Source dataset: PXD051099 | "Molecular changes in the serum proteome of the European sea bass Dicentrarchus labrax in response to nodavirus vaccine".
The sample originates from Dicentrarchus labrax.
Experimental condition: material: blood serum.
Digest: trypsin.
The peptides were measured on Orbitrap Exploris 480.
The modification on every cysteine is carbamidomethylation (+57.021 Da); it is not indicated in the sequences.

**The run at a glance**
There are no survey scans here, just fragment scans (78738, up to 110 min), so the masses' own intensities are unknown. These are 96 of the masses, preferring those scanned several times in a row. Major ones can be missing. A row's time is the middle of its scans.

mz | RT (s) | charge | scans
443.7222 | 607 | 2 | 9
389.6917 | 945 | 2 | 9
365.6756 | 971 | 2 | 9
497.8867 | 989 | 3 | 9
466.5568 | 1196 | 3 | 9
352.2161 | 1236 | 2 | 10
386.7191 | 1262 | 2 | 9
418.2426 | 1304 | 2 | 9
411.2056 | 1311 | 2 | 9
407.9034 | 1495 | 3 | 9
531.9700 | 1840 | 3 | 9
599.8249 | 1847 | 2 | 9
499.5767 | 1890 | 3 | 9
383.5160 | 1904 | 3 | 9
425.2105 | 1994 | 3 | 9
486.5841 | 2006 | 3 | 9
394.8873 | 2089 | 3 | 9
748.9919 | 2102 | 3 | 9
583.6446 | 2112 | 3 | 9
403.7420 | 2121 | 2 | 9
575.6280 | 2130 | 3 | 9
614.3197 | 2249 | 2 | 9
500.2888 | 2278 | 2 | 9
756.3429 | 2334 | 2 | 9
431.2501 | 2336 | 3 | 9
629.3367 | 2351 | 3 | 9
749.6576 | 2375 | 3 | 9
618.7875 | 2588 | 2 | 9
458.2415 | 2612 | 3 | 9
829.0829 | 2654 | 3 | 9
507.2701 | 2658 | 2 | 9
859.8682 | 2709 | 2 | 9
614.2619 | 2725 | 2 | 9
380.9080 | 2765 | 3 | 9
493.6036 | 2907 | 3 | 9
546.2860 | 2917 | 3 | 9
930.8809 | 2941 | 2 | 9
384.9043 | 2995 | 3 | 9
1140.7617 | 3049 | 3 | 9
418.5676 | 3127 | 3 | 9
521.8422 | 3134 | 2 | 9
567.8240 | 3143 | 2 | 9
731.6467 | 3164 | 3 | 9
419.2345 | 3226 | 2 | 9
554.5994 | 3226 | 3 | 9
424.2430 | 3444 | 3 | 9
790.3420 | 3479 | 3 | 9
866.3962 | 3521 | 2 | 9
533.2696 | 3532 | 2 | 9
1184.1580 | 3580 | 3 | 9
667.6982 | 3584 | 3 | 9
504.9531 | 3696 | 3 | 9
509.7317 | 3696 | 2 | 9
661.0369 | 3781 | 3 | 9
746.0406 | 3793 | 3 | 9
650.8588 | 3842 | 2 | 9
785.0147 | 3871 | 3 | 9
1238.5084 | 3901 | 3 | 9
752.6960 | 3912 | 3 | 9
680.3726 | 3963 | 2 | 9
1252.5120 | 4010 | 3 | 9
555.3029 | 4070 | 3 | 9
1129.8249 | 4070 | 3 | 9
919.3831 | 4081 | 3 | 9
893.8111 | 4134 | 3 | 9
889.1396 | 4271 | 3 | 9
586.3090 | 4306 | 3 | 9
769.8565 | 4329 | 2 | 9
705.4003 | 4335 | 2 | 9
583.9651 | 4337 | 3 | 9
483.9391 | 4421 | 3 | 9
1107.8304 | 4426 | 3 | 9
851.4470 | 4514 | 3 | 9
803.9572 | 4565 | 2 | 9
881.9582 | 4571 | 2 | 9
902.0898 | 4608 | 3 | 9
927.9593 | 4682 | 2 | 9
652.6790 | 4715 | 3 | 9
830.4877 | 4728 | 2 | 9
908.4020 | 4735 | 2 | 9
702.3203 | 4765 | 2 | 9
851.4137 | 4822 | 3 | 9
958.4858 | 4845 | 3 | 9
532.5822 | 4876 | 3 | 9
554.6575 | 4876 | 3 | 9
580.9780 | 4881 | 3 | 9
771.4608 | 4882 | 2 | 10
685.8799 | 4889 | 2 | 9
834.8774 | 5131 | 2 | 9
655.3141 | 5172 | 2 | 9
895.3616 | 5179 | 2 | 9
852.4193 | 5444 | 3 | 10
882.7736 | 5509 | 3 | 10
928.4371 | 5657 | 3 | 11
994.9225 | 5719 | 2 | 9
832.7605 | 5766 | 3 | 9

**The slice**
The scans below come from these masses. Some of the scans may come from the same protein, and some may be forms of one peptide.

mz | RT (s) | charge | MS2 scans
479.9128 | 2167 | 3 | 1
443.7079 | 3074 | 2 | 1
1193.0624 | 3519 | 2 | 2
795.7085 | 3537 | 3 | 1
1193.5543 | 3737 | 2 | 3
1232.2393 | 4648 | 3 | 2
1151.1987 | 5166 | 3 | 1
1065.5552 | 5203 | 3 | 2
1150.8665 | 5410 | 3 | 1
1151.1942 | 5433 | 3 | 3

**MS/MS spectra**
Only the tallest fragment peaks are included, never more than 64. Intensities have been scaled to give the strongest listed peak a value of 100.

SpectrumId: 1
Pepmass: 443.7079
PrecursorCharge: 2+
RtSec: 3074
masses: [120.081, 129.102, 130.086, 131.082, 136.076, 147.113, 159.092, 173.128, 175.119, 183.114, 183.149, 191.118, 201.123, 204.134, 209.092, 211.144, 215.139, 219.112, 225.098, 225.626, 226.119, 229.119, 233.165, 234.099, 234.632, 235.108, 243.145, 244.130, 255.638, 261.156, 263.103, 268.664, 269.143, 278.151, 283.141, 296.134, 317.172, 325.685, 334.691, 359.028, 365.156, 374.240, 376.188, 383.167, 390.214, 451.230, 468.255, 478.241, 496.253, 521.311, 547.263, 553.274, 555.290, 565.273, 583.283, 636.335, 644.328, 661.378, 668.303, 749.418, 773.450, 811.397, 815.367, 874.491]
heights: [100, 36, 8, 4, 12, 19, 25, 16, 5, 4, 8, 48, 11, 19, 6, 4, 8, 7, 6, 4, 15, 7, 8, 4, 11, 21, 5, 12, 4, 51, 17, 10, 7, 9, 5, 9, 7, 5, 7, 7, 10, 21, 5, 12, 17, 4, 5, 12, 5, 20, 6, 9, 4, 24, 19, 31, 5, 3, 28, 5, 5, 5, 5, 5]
Ranking:
  AFDYWGK (almost certain, 99%)
Peaks accounted for:
  120.081 imm(F)
  129.102 y1-H2O
  130.086 y1-NH3
  136.076 imm(Y)
  147.113 y1
  159.092 imm(W)
  191.118 a2
  204.134 y2
  219.112 b2
  390.214 y3
  553.274 y4
  668.303 y5
  815.367 y6

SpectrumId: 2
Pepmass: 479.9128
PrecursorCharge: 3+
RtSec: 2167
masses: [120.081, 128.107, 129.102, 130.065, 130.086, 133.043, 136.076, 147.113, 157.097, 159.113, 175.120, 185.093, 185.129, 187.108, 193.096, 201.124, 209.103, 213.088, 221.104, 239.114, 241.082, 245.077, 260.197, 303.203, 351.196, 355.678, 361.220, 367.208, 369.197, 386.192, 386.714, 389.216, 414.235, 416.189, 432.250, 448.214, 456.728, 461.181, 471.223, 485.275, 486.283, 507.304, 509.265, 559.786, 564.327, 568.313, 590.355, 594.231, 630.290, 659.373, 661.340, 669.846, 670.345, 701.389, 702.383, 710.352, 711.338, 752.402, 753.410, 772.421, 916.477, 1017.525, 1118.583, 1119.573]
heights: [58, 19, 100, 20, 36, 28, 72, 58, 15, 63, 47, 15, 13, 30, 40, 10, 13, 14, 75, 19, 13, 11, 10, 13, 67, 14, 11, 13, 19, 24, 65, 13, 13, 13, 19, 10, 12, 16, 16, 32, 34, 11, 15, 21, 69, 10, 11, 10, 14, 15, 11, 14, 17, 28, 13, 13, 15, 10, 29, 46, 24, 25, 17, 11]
Ranking:
  VGYTTYYKDSLK (almost certain, 99%)
Peaks accounted for:
  129.102 a2
  130.086 y1-NH3
  136.076 imm(Y)
  147.113 y1
  157.097 b2
  260.197 y2
  509.265 y8²⁺
  559.786 y9²⁺
  590.355 y5
  753.410 y6
  916.477 y7
  1017.525 y8
  1118.583 y9

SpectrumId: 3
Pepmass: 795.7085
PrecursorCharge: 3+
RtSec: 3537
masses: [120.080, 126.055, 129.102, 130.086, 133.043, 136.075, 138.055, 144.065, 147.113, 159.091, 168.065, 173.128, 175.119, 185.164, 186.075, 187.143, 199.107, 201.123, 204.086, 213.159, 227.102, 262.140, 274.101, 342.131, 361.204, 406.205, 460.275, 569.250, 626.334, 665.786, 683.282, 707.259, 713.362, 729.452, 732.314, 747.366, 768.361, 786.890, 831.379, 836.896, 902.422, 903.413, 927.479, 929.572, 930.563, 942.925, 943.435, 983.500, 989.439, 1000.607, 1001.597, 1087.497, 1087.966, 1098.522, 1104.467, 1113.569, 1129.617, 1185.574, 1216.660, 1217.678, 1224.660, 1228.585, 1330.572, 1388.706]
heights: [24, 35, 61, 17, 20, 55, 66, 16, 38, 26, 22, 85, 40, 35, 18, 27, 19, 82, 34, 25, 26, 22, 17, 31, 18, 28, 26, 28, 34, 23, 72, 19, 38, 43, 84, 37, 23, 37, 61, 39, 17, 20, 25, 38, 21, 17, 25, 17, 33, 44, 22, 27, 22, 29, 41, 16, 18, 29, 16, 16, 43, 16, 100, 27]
Ranking:
  TVTLNGQNVQPEDSAVYYCAR (almost certain, 99%)
Peaks accounted for:
  133.043 imm(C(cam))
  136.075 imm(Y)
  173.128 a2
  175.119 y1
  201.123 b2
  274.101 DSA internal
  342.131 PED internal
  569.250 y4
  665.786 y11²⁺
  732.314 y5
  831.379 y6
  902.422 y7
  927.479 b9
  989.439 y8
  1104.467 y9
  1330.572 y11

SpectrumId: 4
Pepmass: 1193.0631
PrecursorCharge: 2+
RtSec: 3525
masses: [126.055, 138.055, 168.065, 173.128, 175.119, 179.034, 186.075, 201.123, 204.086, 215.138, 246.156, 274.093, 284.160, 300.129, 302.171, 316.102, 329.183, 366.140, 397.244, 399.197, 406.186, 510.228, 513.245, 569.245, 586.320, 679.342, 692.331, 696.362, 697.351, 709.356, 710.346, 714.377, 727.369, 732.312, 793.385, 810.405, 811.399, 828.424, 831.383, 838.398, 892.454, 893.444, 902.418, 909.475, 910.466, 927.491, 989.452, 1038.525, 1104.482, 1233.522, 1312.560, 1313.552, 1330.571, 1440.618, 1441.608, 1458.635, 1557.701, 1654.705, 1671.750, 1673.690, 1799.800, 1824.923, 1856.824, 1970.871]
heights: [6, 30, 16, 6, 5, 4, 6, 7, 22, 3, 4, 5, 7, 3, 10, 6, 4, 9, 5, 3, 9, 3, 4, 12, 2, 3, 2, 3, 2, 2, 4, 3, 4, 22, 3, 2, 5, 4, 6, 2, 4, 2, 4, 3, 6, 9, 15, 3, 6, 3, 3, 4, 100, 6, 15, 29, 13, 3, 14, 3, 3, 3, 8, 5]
Same neutral mass as scan 3, in a different charge state and at about the same time. The peaks in common include scan 3's y1, y4, y5, y6, y7, y8, y9 and y11.
Ranking:
  TVTLNGQNVQPEDSAVYYCAR (almost certain, 99%)
Peaks accounted for:
  173.128 a2
  175.119 y1
  201.123 b2
  215.138 TL internal
  246.156 y2
  284.160 b3-H2O
  300.129 NGQ internal
  302.171 b3
  329.183 TLN internal
  397.244 b4-H2O
  399.197 GQNV internal
  406.186 y3
  569.245 y4
  586.320 b6
  696.362 b7-H2O
  697.351 b7-NH3
  714.377 b7
  732.312 y5
  810.405 b8-H2O
  811.399 b8-NH3
  828.424 b8
  831.383 y6
  902.418 y7
  909.475 b9-H2O
  910.466 b9-NH3
  927.491 b9
  989.452 y8
  1038.525 b10-NH3
  1104.482 y9
  1233.522 y10
  1312.560 y11-H2O
  1313.552 y11-NH3
  1330.571 y11
  1440.618 y12-H2O
  1441.608 y12-NH3
  1458.635 y12
  1557.701 y13
  1654.705 y14-NH3
  1671.750 y14
  1799.800 y15
  1856.824 y16
  1970.871 y17

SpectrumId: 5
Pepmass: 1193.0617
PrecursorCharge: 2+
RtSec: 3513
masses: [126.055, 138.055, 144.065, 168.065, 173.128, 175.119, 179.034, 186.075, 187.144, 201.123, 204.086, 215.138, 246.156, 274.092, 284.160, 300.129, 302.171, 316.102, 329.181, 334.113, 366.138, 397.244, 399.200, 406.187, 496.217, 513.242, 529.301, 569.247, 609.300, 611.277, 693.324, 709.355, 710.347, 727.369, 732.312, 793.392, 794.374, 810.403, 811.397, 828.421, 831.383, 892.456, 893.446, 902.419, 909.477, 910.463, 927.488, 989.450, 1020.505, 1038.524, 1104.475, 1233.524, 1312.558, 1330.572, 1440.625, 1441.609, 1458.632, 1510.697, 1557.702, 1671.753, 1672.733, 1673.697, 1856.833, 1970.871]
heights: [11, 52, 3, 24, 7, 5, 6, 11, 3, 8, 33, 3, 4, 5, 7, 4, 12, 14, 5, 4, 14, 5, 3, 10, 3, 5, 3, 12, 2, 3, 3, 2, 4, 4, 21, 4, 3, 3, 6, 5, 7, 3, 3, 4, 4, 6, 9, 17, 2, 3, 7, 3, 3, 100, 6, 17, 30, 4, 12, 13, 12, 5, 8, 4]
The same precursor as scan 4 and at about the same time. Shared peaks include that scan's y9, y10, y11, y12, y13, y14, y16 and y17.
Ranking:
  TVTLNGQNVQPEDSAVYYCAR (almost certain, 99%)
Peaks accounted for:
  173.128 a2
  175.119 y1
  187.144 TL-CO internal
  201.123 b2
  215.138 TL internal
  246.156 y2
  284.160 b3-H2O
  300.129 NGQ internal
  302.171 b3
  329.181 TLN internal
  397.244 b4-H2O
  399.200 GQNV internal
  406.187 y3
  529.301 b5
  569.247 y4
  732.312 y5
  810.403 b8-H2O
  811.397 b8-NH3
  828.421 b8
  831.383 y6
  902.419 y7
  909.477 b9-H2O
  910.463 b9-NH3
  927.488 b9
  989.450 y8
  1038.524 b10-NH3
  1104.475 y9
  1233.524 y10
  1312.558 y11-H2O
  1330.572 y11
  1440.625 y12-H2O
  1441.609 y12-NH3
  1458.632 y12
  1557.702 y13
  1671.753 y14
  1856.833 y16
  1970.871 y17

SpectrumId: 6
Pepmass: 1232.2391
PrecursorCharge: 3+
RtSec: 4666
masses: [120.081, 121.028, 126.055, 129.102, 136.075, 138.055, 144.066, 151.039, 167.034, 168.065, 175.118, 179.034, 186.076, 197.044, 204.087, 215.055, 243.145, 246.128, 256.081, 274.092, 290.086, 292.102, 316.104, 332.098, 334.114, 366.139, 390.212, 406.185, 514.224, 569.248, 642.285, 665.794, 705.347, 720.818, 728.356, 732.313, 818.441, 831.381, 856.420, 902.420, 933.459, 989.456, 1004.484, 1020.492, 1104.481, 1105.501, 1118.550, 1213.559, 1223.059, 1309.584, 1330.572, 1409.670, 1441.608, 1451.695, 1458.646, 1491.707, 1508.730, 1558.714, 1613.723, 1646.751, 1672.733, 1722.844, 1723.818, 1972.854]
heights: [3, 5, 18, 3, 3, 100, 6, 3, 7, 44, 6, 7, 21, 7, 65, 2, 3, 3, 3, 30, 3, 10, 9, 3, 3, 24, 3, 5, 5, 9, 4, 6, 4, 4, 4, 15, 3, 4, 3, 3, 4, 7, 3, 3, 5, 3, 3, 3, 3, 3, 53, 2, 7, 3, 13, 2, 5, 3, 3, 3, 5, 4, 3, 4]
Ranking:
  NKFSIDLDSSSNTVTLNGQN(deam)VQPEDSAVYYCAR picked at isotope +1 (about even, 60%)
  NKFSIDLDSSSNTVTLN(deam)GQNVQPEDSAVYYCAR picked at isotope +1 (less likely, 25%)
Fragments explained for the leading candidate:
  120.081 imm(F)
  136.075 imm(Y)
  175.118 y1
  243.145 b2
  390.212 b3
  406.185 y3
  569.248 y4
  665.794 y11²⁺
  705.347 b6
  720.818 y12-H2O²⁺
  732.313 y5
  818.441 b7
  831.381 y6
  902.420 y7
  933.459 b8
  989.456 y8
  1020.492 b9
  1104.481 y9
  1118.550 b21²⁺
  1330.572 y11
  1409.670 b13
  1441.608 y12-NH3
  1458.646 y12
  1491.707 b14-NH3
  1508.730 b14
  1672.733 y14
  1722.844 b16

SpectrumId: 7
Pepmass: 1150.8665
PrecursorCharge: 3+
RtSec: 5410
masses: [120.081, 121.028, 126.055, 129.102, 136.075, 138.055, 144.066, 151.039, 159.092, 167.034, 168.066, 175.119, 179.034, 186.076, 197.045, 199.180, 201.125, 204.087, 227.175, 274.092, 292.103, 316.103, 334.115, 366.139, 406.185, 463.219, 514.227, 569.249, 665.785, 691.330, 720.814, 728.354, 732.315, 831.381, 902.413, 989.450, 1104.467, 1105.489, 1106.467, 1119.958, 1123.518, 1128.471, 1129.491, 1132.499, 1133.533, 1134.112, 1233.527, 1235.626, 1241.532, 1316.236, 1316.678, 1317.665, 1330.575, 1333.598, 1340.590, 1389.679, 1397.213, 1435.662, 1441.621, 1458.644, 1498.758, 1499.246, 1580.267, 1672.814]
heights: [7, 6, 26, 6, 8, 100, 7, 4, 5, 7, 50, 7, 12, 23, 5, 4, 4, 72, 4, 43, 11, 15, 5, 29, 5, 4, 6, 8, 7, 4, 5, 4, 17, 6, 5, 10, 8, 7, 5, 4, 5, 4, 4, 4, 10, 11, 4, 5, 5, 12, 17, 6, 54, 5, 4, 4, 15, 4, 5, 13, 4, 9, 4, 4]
Compared with scan 4, the neutral mass is about 1065.47 Da heavier. Shared peaks include scan 4's y5, y6, y7, y8, y9, y10, y11 and y12.
Ranking:
  FSIDLDSSSNTVTLNGQNVQPEDSAVYYCAR (highly likely, 90%)
Peaks accounted for:
  120.081 imm(F)
  136.075 imm(Y)
  175.119 y1
  406.185 y3
  463.219 b4
  569.249 y4
  665.785 y11²⁺
  691.330 b6
  720.814 y12-H2O²⁺
  732.315 y5
  831.381 y6
  902.413 y7
  989.450 y8
  1104.467 y9
  1133.533 y20-H2O²⁺
  1233.527 y10
  1330.575 y11
  1441.621 y12-NH3
  1458.644 y12

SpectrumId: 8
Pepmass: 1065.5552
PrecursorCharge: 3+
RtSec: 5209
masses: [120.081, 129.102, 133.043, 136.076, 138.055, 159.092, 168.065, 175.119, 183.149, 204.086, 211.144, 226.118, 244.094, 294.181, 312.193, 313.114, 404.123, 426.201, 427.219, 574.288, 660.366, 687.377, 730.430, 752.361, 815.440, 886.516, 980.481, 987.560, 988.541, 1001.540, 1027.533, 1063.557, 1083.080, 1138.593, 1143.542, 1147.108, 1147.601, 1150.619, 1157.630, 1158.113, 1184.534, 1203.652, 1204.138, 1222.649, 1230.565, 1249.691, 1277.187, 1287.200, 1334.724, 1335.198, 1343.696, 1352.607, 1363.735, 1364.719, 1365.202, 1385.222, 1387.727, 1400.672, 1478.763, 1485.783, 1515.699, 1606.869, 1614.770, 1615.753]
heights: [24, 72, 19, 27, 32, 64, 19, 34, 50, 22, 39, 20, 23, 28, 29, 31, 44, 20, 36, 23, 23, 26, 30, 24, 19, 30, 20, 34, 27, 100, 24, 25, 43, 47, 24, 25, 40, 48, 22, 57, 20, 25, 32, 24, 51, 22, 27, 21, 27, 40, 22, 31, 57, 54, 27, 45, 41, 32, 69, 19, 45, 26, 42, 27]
Ranking:
  GGTPLTDFIQYPAVQKN(deam)NVYTGVSQIQVR (about even, 55%)
  GGTPLTDFIQYPAVQKNN(deam)VYTGVSQIQVR (about even, 40%)
Localization is not certain.
Fragments explained for the leading candidate:
  120.081 imm(F)
  136.076 imm(Y)
  175.119 y1
  294.181 TPL-H2O internal
  312.193 TPL internal
  427.219 PLTD internal
  574.288 PLTDF internal
  687.377 PLTDFI internal
  730.430 y6
  886.516 y8
  987.560 y9
  1001.540 y18²⁺
  1083.080 y19²⁺
  1138.593 y20-NH3²⁺
  1147.108 y20²⁺
  1147.601 y20²⁺ iso1
  1150.619 y10
  1203.652 y21²⁺
  1249.691 y11
  1277.187 y22²⁺
  1334.724 y23²⁺
  1343.696 b13-H2O
  1363.735 y12
  1385.222 y24²⁺
  1478.763 y13
  1606.869 y14

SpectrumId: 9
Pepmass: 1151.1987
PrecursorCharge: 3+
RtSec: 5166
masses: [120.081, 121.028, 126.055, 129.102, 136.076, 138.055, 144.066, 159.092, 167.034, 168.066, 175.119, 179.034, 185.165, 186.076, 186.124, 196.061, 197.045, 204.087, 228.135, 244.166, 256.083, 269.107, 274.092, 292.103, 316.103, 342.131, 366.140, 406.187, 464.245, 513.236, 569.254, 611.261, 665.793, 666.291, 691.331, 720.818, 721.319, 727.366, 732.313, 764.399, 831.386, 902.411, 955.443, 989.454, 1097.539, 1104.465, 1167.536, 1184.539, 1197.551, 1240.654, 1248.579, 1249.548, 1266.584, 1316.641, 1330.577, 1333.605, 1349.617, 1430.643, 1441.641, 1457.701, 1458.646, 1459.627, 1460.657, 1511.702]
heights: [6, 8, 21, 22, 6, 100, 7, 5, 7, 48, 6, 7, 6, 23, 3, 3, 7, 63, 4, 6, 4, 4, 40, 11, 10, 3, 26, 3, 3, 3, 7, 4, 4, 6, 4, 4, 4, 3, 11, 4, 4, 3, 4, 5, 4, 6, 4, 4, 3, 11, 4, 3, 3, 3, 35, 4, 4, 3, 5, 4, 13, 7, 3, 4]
Ranking:
  FSIDLDSSSNTVTLNGQNVQPEDSAVYYCAR picked at isotope +1 (highly likely, 90%)
Peaks accounted for:
  120.081 imm(F)
  136.076 imm(Y)
  175.119 y1
  342.131 PED internal
  406.187 y3
  569.254 y4
  665.793 y11²⁺
  666.291 y11²⁺ iso1
  691.331 b6
  720.818 y12-H2O²⁺
  721.319 y12-NH3²⁺
  732.313 y5
  831.386 y6
  902.411 y7
  989.454 y8
  1104.465 y9
  1167.536 b11
  1184.539 y21-NH3²⁺
  1248.579 b12-H2O
  1249.548 b12-NH3
  1266.584 b12
  1330.577 y11
  1349.617 b13-H2O
  1458.646 y12

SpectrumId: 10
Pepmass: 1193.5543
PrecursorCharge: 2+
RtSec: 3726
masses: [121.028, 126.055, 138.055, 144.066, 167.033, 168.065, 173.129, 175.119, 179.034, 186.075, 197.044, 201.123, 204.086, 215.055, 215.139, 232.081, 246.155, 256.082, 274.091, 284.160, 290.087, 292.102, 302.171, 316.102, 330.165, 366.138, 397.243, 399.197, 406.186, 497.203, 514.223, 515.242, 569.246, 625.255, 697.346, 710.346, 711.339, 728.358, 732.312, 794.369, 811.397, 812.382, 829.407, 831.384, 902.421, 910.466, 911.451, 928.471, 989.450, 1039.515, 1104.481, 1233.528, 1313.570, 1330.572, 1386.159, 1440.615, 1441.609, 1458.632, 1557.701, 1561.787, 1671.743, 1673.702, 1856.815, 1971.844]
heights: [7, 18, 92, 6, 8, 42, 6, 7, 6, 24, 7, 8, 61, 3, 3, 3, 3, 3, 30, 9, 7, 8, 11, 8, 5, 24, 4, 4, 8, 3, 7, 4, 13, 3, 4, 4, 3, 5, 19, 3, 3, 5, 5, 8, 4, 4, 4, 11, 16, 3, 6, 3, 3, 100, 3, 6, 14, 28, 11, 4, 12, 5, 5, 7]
Relative to scan 4, the neutral mass is about 0.98 Da heavier. The peaks in common include that scan's y8, y9, y10, y11, y12, y13, y14 and y16. Moved by the same mass: scan 4's b8 to 829.407, b9 to 928.471, y17 to 1971.844.
Ranking:
  TVTLN(deam)GQNVQPEDSAVYYCAR (almost certain, 98%)
Peaks accounted for:
  173.129 a2
  175.119 y1
  201.123 b2
  215.139 TL internal
  246.155 y2
  284.160 b3-H2O
  302.171 b3
  330.165 TLN(deam) internal
  397.243 b4-H2O
  399.197 GQNV internal
  406.186 y3
  569.246 y4
  697.346 b7-H2O
  732.312 y5
  811.397 b8-H2O
  812.382 b8-NH3
  829.407 b8
  831.384 y6
  902.421 y7
  910.466 b9-H2O
  911.451 b9-NH3
  928.471 b9
  989.450 y8
  1039.515 b10-NH3
  1104.481 y9
  1233.528 y10
  1330.572 y11
  1440.615 y12-H2O
  1441.609 y12-NH3
  1458.632 y12
  1557.701 y13
  1671.743 y14
  1856.815 y16
  1971.844 y17

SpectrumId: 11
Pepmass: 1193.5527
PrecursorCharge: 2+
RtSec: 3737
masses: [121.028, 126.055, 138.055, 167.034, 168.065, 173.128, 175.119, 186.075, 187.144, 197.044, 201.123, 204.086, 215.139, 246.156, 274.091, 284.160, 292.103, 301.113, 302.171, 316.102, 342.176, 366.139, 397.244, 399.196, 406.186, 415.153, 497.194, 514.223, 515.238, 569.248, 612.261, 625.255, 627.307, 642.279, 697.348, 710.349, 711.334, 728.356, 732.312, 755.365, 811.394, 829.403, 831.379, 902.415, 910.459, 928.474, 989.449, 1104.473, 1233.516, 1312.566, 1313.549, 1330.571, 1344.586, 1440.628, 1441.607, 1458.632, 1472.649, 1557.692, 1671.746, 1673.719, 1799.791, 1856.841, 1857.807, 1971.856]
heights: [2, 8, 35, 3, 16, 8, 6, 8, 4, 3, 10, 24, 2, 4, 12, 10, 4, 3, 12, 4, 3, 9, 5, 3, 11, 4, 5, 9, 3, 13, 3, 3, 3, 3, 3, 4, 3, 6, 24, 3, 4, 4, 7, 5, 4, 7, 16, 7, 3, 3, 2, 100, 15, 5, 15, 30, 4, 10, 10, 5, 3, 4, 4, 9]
The same precursor as scan 10 and at about the same time. Recurring here: that scan's y8, y9, y10, y11, y12, y13, y14 and y17.
Ranking:
  TVTLN(deam)GQNVQPEDSAVYYCAR (highly likely, 85%)
  TVTLNGQ(deam)NVQPEDSAVYYCAR (less likely, 10%)
Localization is not certain.
Fragments explained for the leading candidate:
  173.128 a2
  175.119 y1
  187.144 TL-CO internal
  201.123 b2
  215.139 TL internal
  246.156 y2
  284.160 b3-H2O
  301.113 N(deam)GQ internal
  302.171 b3
  342.176 QNV internal
  397.244 b4-H2O
  399.196 GQNV internal
  406.186 y3
  415.153 N(deam)GQN internal
  569.248 y4
  697.348 b7-H2O
  732.312 y5
  811.394 b8-H2O
  829.403 b8
  831.379 y6
  902.415 y7
  910.459 b9-H2O
  928.474 b9
  989.449 y8
  1104.473 y9
  1233.516 y10
  1312.566 y11-H2O
  1313.549 y11-NH3
  1330.571 y11
  1440.628 y12-H2O
  1441.607 y12-NH3
  1458.632 y12
  1557.692 y13
  1671.746 y14
  1799.791 y15
  1971.856 y17

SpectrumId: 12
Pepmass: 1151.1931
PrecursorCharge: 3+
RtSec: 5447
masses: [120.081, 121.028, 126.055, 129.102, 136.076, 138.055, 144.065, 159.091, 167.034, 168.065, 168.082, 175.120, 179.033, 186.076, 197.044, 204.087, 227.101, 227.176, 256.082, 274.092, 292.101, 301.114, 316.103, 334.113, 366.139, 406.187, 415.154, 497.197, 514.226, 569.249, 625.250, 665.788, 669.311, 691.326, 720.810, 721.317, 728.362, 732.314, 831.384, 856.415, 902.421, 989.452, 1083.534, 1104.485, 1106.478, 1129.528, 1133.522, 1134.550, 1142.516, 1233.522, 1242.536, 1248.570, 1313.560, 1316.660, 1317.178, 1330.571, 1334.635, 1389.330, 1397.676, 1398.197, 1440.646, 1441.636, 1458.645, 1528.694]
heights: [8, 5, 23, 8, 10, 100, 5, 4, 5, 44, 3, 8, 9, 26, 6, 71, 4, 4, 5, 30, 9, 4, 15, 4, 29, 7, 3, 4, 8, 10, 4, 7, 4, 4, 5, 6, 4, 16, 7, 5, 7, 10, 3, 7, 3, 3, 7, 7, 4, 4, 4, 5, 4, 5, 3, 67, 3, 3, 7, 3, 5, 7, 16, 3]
Relative to scan 7, the neutral mass is about 0.98 Da heavier. Shared peaks include that scan's y6, y7, y8, y9, y10, y11, y11²⁺ and y12.
Ranking:
  FSIDLDSSSNTVTLN(deam)GQNVQPEDSAVYYCAR (more likely than not, 70%)
  FSIDLDSSSNTVTLNGQN(deam)VQPEDSAVYYCAR (less likely, 10%)
Fragments explained for the leading candidate:
  120.081 imm(F)
  136.076 imm(Y)
  175.120 y1
  301.114 N(deam)GQ internal
  406.187 y3
  415.154 N(deam)GQN internal
  569.249 y4
  665.788 y11²⁺
  691.326 b6
  720.810 y12-H2O²⁺
  721.317 y12-NH3²⁺
  732.314 y5
  831.384 y6
  902.421 y7
  989.452 y8
  1104.485 y9
  1233.522 y10
  1248.570 b12-H2O
  1313.560 y11-NH3
  1330.571 y11
  1458.645 y12

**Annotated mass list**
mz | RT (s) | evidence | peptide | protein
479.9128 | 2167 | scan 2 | VGYTTYYKDSLK | Ig-like domain-containing protein (A0A8C4IS96)
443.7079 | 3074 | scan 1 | AFDYWGK | Ig-like domain-containing protein (A0A8C4IS96)
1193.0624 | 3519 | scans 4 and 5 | TVTLNGQNVQPEDSAVYYCAR | Ig-like domain-containing protein (A0A8C4IS96)
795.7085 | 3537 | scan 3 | TVTLNGQNVQPEDSAVYYCAR | Ig-like domain-containing protein (A0A8C4IS96)
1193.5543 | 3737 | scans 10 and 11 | TVTLN(deam)GQNVQPEDSAVYYCAR | Ig-like domain-containing protein (A0A8C4IS96)
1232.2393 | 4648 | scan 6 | NKFSIDLDSSSNTVTLNGQN(deam)VQPEDSAVYYCAR picked at isotope +1 (uncertain) | Ig-like domain-containing protein (A0A8C4IS96)
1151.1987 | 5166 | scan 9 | FSIDLDSSSNTVTLNGQNVQPEDSAVYYCAR picked at isotope +1 | Ig-like domain-containing protein (A0A8C4IS96)
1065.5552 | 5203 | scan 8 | GGTPLTDFIQYPAVQKN(deam)NVYTGVSQIQVR (site uncertain) | Ig-like domain-containing protein (A0A8C4IS96)
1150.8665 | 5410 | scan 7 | FSIDLDSSSNTVTLNGQNVQPEDSAVYYCAR | Ig-like domain-containing protein (A0A8C4IS96)
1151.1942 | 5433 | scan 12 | FSIDLDSSSNTVTLN(deam)GQNVQPEDSAVYYCAR (uncertain) | Ig-like domain-containing protein (A0A8C4IS96), if the peptide is right

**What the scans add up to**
- Scans 1, 2, 3, 4, 5, 6, 7, 8, 9, 10 and 11: 6 peptides of Ig-like domain-containing protein (A0A8C4IS96). These scans cover residues 68-112, 115-121 and 172-200 of its 497 residues. Scan 12 may belong here too.